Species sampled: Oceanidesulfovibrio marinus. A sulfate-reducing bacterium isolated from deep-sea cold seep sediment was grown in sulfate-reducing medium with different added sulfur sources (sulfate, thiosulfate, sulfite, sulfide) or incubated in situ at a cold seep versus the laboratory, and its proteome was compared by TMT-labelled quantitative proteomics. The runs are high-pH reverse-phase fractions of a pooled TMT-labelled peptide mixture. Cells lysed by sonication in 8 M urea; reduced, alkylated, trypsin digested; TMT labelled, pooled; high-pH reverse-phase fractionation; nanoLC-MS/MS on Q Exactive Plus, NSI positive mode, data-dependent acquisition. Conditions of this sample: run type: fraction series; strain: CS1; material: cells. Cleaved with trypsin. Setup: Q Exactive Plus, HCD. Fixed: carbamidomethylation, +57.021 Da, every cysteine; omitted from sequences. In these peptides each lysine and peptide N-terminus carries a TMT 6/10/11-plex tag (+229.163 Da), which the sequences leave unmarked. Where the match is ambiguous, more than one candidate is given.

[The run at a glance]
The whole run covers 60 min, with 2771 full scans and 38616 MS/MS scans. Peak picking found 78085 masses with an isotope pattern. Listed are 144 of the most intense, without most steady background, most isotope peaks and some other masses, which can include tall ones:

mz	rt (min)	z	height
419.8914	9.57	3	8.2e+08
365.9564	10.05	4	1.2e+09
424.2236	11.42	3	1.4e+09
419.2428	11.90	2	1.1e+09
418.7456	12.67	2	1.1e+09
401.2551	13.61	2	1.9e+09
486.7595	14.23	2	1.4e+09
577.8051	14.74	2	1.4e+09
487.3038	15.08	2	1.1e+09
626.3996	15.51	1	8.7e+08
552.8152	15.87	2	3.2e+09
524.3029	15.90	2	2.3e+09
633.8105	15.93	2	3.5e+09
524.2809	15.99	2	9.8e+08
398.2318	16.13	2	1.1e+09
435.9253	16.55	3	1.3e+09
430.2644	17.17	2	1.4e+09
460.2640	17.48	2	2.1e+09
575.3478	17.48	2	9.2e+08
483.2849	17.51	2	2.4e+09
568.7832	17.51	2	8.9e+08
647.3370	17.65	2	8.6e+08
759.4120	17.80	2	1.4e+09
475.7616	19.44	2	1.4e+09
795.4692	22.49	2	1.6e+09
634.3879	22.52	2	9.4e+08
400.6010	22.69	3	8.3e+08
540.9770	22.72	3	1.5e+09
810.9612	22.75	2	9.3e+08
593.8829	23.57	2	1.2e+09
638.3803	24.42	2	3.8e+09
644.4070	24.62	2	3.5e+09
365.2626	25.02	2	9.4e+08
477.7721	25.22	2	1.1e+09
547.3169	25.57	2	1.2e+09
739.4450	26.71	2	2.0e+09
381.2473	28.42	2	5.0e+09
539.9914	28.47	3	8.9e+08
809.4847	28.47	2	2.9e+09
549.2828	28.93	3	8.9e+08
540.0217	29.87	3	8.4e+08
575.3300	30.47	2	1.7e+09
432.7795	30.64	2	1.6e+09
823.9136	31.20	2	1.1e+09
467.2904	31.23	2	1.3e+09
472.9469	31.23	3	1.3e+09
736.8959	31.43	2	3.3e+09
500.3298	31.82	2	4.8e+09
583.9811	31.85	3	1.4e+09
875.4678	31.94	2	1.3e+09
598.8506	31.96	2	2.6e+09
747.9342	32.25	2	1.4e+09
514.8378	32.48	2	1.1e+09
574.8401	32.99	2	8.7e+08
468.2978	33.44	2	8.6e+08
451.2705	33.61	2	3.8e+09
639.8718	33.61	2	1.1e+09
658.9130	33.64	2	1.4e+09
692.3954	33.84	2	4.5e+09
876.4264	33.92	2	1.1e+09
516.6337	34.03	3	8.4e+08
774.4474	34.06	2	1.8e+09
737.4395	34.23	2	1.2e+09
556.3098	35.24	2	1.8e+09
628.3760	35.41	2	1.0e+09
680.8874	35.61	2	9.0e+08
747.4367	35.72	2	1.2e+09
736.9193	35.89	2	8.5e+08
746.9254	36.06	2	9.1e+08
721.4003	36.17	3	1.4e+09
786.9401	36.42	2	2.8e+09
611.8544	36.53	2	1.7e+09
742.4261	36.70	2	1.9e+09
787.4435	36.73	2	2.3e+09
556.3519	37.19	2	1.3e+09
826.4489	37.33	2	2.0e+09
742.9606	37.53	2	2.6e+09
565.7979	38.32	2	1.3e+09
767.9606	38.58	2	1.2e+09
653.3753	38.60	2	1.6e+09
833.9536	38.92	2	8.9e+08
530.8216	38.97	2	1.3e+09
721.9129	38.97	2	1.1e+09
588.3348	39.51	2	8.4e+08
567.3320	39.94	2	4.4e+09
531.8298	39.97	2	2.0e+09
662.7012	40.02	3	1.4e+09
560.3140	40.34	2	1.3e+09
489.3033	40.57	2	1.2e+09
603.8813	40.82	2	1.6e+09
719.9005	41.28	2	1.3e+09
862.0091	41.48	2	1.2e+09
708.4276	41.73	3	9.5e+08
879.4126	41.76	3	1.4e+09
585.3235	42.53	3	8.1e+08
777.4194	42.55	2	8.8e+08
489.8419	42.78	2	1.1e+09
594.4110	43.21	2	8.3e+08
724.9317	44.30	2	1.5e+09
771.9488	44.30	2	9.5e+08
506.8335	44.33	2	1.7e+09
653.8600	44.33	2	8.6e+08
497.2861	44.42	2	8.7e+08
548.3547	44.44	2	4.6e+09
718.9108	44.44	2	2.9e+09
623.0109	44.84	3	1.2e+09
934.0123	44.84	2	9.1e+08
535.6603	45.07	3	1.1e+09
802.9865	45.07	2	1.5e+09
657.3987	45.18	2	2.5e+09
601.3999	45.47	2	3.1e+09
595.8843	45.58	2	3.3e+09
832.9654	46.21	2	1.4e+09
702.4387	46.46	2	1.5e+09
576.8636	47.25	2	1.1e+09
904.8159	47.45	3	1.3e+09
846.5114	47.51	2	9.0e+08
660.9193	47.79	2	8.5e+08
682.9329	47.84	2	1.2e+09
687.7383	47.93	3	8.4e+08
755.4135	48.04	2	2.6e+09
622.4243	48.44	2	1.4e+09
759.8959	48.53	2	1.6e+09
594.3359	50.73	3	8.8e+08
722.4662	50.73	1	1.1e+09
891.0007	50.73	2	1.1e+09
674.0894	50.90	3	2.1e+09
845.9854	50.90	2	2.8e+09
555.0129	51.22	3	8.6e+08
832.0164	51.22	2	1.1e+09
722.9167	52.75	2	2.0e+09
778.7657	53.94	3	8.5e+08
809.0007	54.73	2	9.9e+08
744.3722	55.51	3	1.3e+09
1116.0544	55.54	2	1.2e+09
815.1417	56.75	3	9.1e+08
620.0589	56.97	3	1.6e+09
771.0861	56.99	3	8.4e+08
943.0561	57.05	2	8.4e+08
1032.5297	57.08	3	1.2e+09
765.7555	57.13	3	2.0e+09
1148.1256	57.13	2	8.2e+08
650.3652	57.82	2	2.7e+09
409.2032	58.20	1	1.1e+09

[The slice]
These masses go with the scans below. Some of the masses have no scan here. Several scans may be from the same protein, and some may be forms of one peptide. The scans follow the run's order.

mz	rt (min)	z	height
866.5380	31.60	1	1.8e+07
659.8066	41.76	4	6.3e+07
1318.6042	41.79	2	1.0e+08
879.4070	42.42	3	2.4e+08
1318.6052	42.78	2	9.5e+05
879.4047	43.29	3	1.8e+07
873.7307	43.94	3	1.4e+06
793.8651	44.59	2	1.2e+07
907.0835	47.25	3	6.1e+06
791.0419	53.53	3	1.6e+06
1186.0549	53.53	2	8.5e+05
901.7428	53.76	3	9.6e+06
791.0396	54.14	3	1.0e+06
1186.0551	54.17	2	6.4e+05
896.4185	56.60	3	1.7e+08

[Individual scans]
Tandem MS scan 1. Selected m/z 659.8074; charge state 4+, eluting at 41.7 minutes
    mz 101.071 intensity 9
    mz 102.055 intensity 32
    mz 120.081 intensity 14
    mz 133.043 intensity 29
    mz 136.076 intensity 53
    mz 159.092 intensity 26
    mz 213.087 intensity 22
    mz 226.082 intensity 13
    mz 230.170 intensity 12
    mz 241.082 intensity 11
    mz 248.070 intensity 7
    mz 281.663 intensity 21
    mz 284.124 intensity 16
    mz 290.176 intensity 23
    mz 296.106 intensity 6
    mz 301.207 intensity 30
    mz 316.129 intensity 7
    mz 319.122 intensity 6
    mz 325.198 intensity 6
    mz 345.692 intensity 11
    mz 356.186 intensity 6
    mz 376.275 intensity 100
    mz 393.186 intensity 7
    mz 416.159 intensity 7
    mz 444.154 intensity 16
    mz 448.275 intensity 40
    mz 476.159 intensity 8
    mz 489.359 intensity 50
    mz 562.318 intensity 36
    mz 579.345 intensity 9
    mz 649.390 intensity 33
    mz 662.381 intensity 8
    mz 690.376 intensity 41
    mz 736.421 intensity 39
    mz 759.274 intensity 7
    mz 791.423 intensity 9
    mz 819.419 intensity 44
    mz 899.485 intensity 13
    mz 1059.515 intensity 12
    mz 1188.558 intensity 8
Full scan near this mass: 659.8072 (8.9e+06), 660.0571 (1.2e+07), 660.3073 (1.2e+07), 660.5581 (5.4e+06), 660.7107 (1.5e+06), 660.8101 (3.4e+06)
What each peak is:
y1 +K	376.275
y2 +I	489.359
y3 +C	649.390
y3++	325.198
y4 +S	736.421
y5 +Y	899.485
y6 +C	1059.515
y7 +E	1188.558
b1 +A	301.207
b2 +F	448.275
b3 +N	562.318
b4 +Q	690.376
b5 +E	819.419
a4	662.381
a5	791.423
internal PD	213.087
internal SC	248.070
internal PDA	284.124
internal WE	316.129
internal PDAC	444.154
internal CWE	476.159
internal PDACWE	759.274
Imm-Q	101.071
Imm-E	102.055
Imm-F	120.081
Imm-C(cam)	133.043
Imm-Y	136.076
Imm-W	159.092
cleaved tag	230.170
Peptide: AFNQEPDACWECYSCIK (almost certain, 99%)
Source protein: Adenylyl-sulfate reductase subunit beta (aprB, A0A6P1ZM66)

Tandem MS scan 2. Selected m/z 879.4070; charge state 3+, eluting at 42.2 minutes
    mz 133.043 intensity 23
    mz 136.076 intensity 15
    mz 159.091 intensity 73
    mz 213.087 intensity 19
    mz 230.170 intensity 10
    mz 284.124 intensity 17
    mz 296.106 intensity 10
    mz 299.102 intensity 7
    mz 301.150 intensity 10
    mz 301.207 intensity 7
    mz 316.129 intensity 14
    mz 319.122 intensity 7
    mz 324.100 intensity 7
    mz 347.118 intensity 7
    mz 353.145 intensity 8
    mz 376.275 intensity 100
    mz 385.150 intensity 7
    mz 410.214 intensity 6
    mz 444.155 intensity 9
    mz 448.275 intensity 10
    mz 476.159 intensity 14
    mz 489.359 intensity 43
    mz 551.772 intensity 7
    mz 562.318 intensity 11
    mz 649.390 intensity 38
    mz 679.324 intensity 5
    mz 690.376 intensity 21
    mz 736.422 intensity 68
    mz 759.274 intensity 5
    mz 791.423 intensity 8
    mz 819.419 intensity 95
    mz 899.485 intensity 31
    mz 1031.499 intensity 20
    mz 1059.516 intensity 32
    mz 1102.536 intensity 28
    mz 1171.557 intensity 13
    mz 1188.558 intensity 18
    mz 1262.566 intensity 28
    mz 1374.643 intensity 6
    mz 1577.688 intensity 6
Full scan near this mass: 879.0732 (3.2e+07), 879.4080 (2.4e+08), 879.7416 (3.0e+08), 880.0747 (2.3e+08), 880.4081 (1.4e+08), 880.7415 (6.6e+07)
Same neutral mass as scan 1, at another charge and at about the same time. Shared peaks include that scan's b5, y1, y2, y3, y4, y5, y6 and y7.
What each peak is:
y1 +K	376.275
y2 +I	489.359
y3 +C	649.390
y4 +S	736.422
y5 +Y	899.485
y6 +C	1059.516
y7 +E	1188.558
y8 +W	1374.643
b1 +A	301.207
b2 +F	448.275
b3 +N	562.318
b4 +Q	690.376
b5 +E	819.419
b7 +PD	1031.499
b8 +A	1102.536
b9 +C	1262.566
b11 +WE	1577.688
a5	791.423
internal PD	213.087
internal PDA	284.124
internal CY-CO	296.106
internal WE	316.129
internal CW-CO	319.122
internal CY	324.100
internal CW	347.118
internal PDAC	444.155
internal CWE	476.159
internal PDACWE	759.274
Imm-C(cam)	133.043
Imm-Y	136.076
Imm-W	159.091
cleaved tag	230.170
Peptide: AFNQEPDACWECYSCIK (almost certain, 99%)
Source protein: Adenylyl-sulfate reductase subunit beta (aprB, A0A6P1ZM66)

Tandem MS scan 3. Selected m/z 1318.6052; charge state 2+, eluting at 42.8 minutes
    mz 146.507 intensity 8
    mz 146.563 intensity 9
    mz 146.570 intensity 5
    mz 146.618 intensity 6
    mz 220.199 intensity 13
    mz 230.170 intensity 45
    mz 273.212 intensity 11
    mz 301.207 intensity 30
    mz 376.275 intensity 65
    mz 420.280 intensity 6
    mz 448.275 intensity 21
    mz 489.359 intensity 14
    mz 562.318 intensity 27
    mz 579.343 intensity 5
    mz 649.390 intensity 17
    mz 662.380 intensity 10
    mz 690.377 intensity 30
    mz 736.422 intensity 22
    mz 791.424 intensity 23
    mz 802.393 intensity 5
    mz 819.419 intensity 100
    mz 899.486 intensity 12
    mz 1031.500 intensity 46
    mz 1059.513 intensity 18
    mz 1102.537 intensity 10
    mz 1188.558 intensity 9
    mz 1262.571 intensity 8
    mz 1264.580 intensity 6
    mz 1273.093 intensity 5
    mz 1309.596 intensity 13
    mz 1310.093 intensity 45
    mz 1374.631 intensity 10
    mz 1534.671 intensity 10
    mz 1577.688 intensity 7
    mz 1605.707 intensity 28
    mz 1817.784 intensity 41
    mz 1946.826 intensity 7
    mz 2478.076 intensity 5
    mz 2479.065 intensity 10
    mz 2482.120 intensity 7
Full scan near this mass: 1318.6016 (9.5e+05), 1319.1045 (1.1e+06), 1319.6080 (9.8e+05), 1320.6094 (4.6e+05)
Same neutral mass as scan 2, in a different charge state. Recurring here: scan 2's y1, y2, y3, y4, y5, y6, y7 and y8.
What each peak is:
y1 +K	376.275
y2 +I	489.359
y3 +C	649.390
y4 +S	736.422
y5 +Y	899.486
y6 +C	1059.513
y7 +E	1188.558
y8 +W	1374.631
y9 +C	1534.671
y10 +A	1605.707
y12 +PD	1817.784
y13 +E	1946.826
b1 +A	301.207
b2 +F	448.275
b3 +N	562.318
b4 +Q	690.377
b5 +E	819.419
b7 +PD	1031.500
b8 +A	1102.537
b9 +C	1262.571
b11 +WE	1577.688
b5-NH3	802.393
a1	273.212
a2	420.280
a4	662.380
a5	791.424
parent-H2O++	1309.596
parent-NH3++	1310.093
cleaved tag	230.170
Peptide: AFNQEPDACWECYSCIK (almost certain, 99%)
Source protein: Adenylyl-sulfate reductase subunit beta (aprB, A0A6P1ZM66)

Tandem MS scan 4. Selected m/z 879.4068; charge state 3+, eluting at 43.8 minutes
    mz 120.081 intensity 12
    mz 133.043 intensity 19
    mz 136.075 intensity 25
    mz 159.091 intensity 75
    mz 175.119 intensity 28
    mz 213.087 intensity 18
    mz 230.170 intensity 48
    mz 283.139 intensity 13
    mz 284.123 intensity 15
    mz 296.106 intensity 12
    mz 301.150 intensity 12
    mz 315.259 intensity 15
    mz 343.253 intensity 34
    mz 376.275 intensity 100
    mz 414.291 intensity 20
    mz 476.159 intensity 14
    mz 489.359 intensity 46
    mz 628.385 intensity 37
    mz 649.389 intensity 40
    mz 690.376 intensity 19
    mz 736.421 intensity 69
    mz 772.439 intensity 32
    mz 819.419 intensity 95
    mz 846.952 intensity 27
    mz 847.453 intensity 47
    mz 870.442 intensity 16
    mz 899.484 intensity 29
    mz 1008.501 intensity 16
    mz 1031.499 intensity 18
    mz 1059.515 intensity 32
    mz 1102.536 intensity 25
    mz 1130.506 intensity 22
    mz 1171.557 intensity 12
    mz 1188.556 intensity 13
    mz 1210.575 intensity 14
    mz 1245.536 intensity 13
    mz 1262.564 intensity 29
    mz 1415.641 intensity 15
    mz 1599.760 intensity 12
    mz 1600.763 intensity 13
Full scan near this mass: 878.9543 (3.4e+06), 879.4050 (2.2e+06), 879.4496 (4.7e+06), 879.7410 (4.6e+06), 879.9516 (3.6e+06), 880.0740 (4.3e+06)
Same precursor as scan 2, but 2 min later. Recurring here: scan 2's b9, y1, y2, y3, y4, y5, y6 and y7.
What each peak is:
y1 +K	376.275
y2 +I	489.359
y3 +C	649.389
y4 +S	736.421
y5 +Y	899.484
y6 +C	1059.515
y7 +E	1188.556
b4	690.376
b5 +E	819.419
b7 +PD	1031.499
b8 +A	1102.536
b9 +C	1262.564
b9-NH3	1245.536
internal PD	213.087
internal PDA	284.123
internal CWE	476.159
Imm-F	120.081
Imm-C(cam)	133.043
Imm-Y	136.075
Imm-W	159.091
cleaved tag	230.170
Peptide: AFNQEPDACWECYSCIK (almost certain, 99%)
Source protein: Adenylyl-sulfate reductase subunit beta (aprB, A0A6P1ZM66)

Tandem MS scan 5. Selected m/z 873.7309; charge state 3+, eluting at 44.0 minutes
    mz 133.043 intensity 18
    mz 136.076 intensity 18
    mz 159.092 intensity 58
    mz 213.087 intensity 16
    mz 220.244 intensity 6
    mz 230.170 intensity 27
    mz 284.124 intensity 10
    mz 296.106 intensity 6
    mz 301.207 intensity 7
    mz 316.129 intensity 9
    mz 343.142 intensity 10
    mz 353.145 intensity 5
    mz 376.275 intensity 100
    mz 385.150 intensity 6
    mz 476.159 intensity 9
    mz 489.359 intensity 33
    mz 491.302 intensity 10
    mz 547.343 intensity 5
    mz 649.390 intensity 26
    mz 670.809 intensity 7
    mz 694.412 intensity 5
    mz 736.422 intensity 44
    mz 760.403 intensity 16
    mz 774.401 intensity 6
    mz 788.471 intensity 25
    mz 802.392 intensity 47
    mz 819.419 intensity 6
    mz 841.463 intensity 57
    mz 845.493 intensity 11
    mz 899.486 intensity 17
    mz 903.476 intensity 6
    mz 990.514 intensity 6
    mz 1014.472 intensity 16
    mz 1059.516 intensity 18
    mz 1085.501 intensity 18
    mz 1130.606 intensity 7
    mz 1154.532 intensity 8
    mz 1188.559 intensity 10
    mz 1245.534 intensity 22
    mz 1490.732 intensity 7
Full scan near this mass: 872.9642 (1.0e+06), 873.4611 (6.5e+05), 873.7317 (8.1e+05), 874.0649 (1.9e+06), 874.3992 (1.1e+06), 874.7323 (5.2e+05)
What each peak is:
y1 +K	376.275
y2 +I	489.359
y3 +C	649.390
y4 +S	736.422
y5 +Y	899.486
y6 +C	1059.516
y7 +E	1188.559
b1 +A	301.207
b5	802.392
b7 +PD	1014.472
b8 +A	1085.501
b9 +C	1245.534
a5	774.401
internal PD	213.087
internal PDA	284.124
internal WE	316.129
internal CWE	476.159
Imm-C(cam)	133.043
Imm-Y	136.076
Imm-W	159.092
cleaved tag	230.170
Peptide: AFN[-17.0265]QEPDACWECYSCIK (about even, 50%) / AFNQ[-17.0265]EPDACWECYSCIK (less likely, 25%) / other (less likely, 25%)
Source protein: Adenylyl-sulfate reductase subunit beta (aprB, A0A6P1ZM66), if the peptide is right

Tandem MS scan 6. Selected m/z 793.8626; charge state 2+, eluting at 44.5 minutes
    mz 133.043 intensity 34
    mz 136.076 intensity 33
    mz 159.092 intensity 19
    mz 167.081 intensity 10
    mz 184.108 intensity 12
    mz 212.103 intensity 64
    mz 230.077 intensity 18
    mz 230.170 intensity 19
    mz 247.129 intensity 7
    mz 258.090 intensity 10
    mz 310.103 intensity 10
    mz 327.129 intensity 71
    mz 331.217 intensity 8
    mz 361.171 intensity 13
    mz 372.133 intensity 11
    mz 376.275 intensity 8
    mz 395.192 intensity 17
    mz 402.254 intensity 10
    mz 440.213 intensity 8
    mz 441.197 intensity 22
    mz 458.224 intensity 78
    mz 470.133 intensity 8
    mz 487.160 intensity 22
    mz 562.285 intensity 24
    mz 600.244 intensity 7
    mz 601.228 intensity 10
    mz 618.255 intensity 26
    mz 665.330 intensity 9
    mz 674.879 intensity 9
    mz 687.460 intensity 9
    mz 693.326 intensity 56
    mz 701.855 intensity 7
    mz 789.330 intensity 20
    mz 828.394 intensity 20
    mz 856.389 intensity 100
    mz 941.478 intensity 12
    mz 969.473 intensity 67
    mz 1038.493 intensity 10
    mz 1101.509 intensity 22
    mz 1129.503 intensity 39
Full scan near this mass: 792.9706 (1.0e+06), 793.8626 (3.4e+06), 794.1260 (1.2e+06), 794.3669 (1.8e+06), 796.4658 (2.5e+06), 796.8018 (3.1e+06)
What each peak is:
y2 +DL	247.129
y3 +N	361.171
y4 +P	458.224
y5 +C	618.255
b1 +T	331.217
b2 +A	402.254
b3 +C	562.285
b4 +M	693.326
b5 +Y	856.389
b6 +I	969.473
b7 +C	1129.503
y4-H2O	440.213
y4-NH3	441.197
y5-H2O	600.244
y5-NH3	601.228
a4	665.330
a5	828.394
a6	941.478
a7	1101.509
internal PN-CO	184.108
internal PN	212.103
internal ND	230.077
internal CP	258.090
internal PND	327.129
internal CPN	372.133
internal CPND	487.160
Imm-C(cam)	133.043
Imm-Y	136.076
cleaved tag	230.170
Peptide: TACMYICPNDL (almost certain, 99%)
Source protein: Adenylyl-sulfate reductase subunit beta (aprB, A0A6P1ZM66)

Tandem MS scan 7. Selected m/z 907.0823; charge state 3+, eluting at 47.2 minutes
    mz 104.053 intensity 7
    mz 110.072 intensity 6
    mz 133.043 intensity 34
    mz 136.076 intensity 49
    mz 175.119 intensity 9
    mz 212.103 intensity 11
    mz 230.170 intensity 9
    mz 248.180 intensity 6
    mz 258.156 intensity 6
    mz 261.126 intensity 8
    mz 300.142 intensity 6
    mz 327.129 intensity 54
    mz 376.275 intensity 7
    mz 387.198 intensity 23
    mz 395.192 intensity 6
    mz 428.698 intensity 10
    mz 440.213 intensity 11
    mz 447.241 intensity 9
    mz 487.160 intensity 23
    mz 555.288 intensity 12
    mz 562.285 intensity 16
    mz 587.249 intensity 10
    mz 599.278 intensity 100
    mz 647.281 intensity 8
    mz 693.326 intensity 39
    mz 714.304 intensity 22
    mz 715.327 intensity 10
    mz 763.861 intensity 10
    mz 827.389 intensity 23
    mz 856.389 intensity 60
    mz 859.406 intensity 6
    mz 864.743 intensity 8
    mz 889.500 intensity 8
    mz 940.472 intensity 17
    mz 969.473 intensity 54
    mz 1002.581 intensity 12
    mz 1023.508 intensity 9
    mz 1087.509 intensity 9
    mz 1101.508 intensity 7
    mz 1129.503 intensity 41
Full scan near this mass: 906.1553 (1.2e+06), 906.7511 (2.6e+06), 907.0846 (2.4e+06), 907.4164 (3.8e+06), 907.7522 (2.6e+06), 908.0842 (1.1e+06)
Relative to scan 6, this peptide measures about 1132.51 Da heavier. The peaks in common include that scan's b3, b4, b5, b6 and b7.
What each peak is:
y1 +R	175.119
b3 +TAC	562.285
b4 +M	693.326
b5 +Y	856.389
b6 +I	969.473
b7 +C	1129.503
y2-CH4SO	258.156
y3-CH4SO	387.198
y5-CH4SO	599.278
y6-CH4SO	714.304
y7-CH4SO	827.389
y8-CH4SO	940.472
y9-CH4SO	1087.509
a7	1101.508
internal PND	327.129
internal PNDL	440.213
internal CPND	487.160
internal PNDLM[+15.9949]	587.249
Imm-M	104.053
Imm-C(cam)	133.043
Imm-Y	136.076
cleaved tag	230.170
Peptide: TACMYICPNDLM[+15.9949]ILDPDEM[+15.9949]R (highly likely, 90%)
Source protein: Adenylyl-sulfate reductase subunit beta (aprB, A0A6P1ZM66)

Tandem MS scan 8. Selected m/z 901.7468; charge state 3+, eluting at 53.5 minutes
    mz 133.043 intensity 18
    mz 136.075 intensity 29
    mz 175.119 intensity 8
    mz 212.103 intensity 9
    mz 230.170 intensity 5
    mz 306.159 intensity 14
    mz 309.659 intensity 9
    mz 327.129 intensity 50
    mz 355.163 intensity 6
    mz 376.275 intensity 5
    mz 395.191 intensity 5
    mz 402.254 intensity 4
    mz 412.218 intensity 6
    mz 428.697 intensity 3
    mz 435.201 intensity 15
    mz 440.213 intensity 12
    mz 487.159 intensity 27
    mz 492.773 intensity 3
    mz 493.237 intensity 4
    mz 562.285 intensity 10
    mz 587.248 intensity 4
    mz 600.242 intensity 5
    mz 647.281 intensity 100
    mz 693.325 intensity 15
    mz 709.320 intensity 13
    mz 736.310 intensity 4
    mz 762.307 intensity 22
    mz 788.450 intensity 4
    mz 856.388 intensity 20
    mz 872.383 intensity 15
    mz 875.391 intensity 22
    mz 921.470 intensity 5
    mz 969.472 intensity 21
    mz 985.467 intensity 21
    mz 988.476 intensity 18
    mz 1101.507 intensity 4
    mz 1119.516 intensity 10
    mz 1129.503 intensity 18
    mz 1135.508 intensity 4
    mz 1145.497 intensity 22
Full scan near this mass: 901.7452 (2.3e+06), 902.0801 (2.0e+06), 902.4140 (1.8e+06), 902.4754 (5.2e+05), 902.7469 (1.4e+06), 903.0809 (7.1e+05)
What each peak is:
y1 +R	175.119
y2 +M	306.159
y3 +E	435.201
y5 +PD	647.281
y6 +D	762.307
y7 +L	875.391
y8 +I	988.476
y9 +M	1119.516
b2 +TA	402.254
b3 +C	562.285
b4 +M[+15.9949]	709.320
b5 +Y	872.383
b6 +I	985.467
b7 +C	1145.497
y9-H2O	1101.507
b6-CH4SO	921.470
internal PN	212.103
internal PND	327.129
internal PNDL	440.213
internal CPND	487.159
Imm-C(cam)	133.043
Imm-Y	136.075
cleaved tag	230.170
Peptide: TACM[+15.9949]YICPNDLMILDPDEMR (almost certain, 99%)
Source protein: Adenylyl-sulfate reductase subunit beta (aprB, A0A6P1ZM66)

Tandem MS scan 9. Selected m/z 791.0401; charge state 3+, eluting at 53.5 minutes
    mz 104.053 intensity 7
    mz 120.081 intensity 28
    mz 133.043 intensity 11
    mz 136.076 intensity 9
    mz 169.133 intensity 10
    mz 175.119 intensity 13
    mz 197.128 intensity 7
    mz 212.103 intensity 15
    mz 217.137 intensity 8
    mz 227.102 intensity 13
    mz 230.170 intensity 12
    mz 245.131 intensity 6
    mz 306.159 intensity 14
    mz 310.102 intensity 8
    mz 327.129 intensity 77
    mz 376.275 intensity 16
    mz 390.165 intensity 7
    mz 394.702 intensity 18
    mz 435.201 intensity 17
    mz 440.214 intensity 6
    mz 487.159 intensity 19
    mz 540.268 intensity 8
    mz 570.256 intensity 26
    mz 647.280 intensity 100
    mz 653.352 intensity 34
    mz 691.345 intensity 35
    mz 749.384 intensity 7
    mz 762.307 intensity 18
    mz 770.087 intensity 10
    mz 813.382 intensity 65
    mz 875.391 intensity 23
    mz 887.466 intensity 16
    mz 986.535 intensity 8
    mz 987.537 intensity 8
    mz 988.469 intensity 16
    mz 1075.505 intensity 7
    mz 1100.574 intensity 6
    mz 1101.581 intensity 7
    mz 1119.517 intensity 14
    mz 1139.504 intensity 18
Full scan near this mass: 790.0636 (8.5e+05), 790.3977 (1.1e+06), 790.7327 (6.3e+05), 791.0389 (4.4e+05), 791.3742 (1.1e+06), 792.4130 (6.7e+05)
Compared with scan 8, this peptide measures about 332.12 Da lighter. Recurring here: that scan's y1, y2, y3, y5, y6, y7, y8 and y9. Shifted by that mass: that scan's b5 to 540.268 (b2 here), b6 to 653.352 (b3 here), b7 to 813.382 (b4 here).
What each peak is:
y1 +R	175.119
y2 +M	306.159
y3 +E	435.201
y5 +PD	647.280
y6 +D	762.307
y7 +L	875.391
y8 +I	988.469
y9 +M	1119.517
b2 +M[+15.9949]Y	540.268
b3 +I	653.352
b4 +C	813.382
b7 +PND	1139.504
b4-CH4SO	749.384
b7-CH4SO	1075.505
internal PN	212.103
internal LM-CO	217.137
internal LM	245.131
internal PND	327.129
internal PNDL	440.214
internal CPND	487.159
Imm-M	104.053
Imm-C(cam)	133.043
Imm-Y	136.076
cleaved tag	230.170
Peptide: M[+15.9949]YICPNDLMILDPDEMR (almost certain, 99%)
Source protein: Adenylyl-sulfate reductase subunit beta (aprB, A0A6P1ZM66)

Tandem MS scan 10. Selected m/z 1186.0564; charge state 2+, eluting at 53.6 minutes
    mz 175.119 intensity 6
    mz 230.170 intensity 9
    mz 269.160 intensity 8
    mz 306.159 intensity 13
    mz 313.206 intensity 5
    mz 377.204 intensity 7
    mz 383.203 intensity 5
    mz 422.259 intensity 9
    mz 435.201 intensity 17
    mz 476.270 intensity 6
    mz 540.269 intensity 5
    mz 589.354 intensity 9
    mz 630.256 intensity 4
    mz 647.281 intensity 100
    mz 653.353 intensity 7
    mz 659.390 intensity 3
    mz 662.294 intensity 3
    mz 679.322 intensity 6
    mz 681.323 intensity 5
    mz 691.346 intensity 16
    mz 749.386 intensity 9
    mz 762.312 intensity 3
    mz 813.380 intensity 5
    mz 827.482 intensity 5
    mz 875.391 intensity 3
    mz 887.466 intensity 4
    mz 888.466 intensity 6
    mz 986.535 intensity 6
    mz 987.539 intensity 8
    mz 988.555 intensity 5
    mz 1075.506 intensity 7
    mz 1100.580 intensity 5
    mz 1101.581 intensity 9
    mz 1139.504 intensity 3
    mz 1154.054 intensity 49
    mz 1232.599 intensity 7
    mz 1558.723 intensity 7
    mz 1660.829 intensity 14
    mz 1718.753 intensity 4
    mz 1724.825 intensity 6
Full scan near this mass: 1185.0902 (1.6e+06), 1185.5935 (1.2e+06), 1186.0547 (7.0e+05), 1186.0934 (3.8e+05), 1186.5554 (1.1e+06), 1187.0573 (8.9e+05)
Same neutral mass as scan 9, in a different charge state and at about the same time. Shared peaks include that scan's b4, b7, y1, y2, y3, y5, y6 and y7.
What each peak is:
y1 +R	175.119
y2 +M	306.159
y3 +E	435.201
y5 +PD	647.281
y6 +D	762.312
y7 +L	875.391
y10 +LMI	1232.599
y13 +PND	1558.723
y14 +C	1718.753
b1 +M[+15.9949]	377.204
b2 +Y	540.269
b3 +I	653.353
b4 +C	813.380
b7 +PND	1139.504
b12	1724.825
y5-NH3	630.256
b2-CH4SO	476.270
b3-CH4SO	589.354
b4-CH4SO	749.386
b7-CH4SO	1075.506
b12-CH4SO	1660.829
parent-CH4SO++	1154.054
cleaved tag	230.170
Peptide: M[+15.9949]YICPNDLMILDPDEMR (almost certain, 99%)
Source protein: Adenylyl-sulfate reductase subunit beta (aprB, A0A6P1ZM66)

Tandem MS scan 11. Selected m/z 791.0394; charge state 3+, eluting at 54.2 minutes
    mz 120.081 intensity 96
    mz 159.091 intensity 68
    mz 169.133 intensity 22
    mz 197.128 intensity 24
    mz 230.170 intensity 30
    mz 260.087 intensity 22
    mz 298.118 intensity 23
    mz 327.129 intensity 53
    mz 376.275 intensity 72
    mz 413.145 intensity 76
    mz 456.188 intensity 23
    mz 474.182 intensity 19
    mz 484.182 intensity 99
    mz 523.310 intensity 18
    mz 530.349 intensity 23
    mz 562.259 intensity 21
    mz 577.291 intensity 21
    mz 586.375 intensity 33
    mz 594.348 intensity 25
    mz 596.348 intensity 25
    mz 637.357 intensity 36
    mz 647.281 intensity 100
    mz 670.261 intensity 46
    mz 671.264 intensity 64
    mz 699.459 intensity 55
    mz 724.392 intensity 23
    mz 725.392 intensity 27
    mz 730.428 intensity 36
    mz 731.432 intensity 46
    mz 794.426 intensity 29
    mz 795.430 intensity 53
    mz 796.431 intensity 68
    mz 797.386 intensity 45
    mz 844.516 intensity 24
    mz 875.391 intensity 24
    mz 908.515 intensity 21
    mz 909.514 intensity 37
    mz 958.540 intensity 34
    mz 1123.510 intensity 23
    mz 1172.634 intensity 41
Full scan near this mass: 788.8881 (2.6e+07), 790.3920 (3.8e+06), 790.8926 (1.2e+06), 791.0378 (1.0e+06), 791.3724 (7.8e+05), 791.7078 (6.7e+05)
What each peak is:
y5	647.281
y7 +LD	875.391
b3 +MYI	637.357
b4 +C	797.386
b7 +PND	1123.510
cleaved tag	230.170
Peptide: MYICPNDLM[+15.9949]ILDPDEMR (highly likely, 90%)
Source protein: Adenylyl-sulfate reductase subunit beta (aprB, A0A6P1ZM66)

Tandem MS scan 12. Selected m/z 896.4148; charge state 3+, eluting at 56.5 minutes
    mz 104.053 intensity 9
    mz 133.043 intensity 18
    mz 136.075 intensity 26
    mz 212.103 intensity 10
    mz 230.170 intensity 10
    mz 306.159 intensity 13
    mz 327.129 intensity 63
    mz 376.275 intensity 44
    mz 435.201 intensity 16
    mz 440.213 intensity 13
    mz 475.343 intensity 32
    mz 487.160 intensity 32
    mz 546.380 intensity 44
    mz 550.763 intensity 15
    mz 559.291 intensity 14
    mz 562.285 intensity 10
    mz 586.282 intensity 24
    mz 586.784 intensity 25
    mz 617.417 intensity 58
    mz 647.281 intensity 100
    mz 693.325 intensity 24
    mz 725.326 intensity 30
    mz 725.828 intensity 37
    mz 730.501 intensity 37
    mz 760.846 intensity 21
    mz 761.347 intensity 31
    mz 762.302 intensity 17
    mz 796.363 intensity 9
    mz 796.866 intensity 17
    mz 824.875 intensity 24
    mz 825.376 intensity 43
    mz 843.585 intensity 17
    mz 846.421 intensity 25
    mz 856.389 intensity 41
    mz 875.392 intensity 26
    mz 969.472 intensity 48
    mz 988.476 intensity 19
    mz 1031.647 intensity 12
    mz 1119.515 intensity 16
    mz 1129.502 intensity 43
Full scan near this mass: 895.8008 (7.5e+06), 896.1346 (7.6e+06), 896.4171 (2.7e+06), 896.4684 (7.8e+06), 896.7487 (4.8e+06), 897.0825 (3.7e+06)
Relative to scan 8, this peptide measures about 16.00 Da lighter. Recurring here: that scan's b3, y2, y3, y5, y6, y7, y8 and y9. Moved by the same mass: that scan's b4 to 693.325, b5 to 856.389, b6 to 969.472, b7 to 1129.502.
What each peak is:
y2 +MR	306.159
y3 +E	435.201
y5 +PD	647.281
y6 +D	762.302
y7 +L	875.392
y8 +I	988.476
y9 +M	1119.515
b3 +TAC	562.285
b4 +M	693.325
b5 +Y	856.389
b6 +I	969.472
b7 +C	1129.502
internal PND	327.129
internal PNDL	440.213
internal CPND	487.160
Imm-M	104.053
Imm-C(cam)	133.043
Imm-Y	136.075
cleaved tag	230.170
Peptide: TACMYICPNDLMILDPDEMR (almost certain, 99%)
Source protein: Adenylyl-sulfate reductase subunit beta (aprB, A0A6P1ZM66)
Apparently also in the isolation window: DVDWM[+15.9949]SANAYDAAGMLLAAVK/3 at m/z 896.13, with y1 376.275, y2 475.343, y3 546.380, b3 559.291, y4 617.417, y5 730.501, y6 843.585, y8 1031.647

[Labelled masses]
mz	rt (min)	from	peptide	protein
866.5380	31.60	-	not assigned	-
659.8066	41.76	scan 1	AFNQEPDACWECYSCIK	aprB
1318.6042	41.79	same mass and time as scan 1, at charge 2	AFNQEPDACWECYSCIK	aprB
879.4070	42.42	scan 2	AFNQEPDACWECYSCIK	aprB
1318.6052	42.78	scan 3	AFNQEPDACWECYSCIK	aprB
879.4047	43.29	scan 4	AFNQEPDACWECYSCIK	aprB
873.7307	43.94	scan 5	AFN[-17.0265]QEPDACWECYSCIK (only a guess)	aprB, if the peptide is right
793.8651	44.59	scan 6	TACMYICPNDL	aprB
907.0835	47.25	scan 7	TACMYICPNDLM[+15.9949]ILDPDEM[+15.9949]R	aprB
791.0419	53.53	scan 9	M[+15.9949]YICPNDLMILDPDEMR	aprB
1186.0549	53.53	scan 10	M[+15.9949]YICPNDLMILDPDEMR	aprB
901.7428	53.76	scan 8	TACM[+15.9949]YICPNDLMILDPDEMR	aprB
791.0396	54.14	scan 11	MYICPNDLM[+15.9949]ILDPDEMR	aprB
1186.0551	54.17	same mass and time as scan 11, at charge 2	MYICPNDLM[+15.9949]ILDPDEMR	aprB
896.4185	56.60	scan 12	TACMYICPNDLMILDPDEMR	aprB

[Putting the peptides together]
- Scans 1, 2, 3, 4, 6, 7, 8, 9, 10, 11 and 12: 4 peptides of Adenylyl-sulfate reductase subunit beta (aprB, A0A6P1ZM66). These scans cover residues 19-55 of its 167 residues. Scan 5 may belong here too.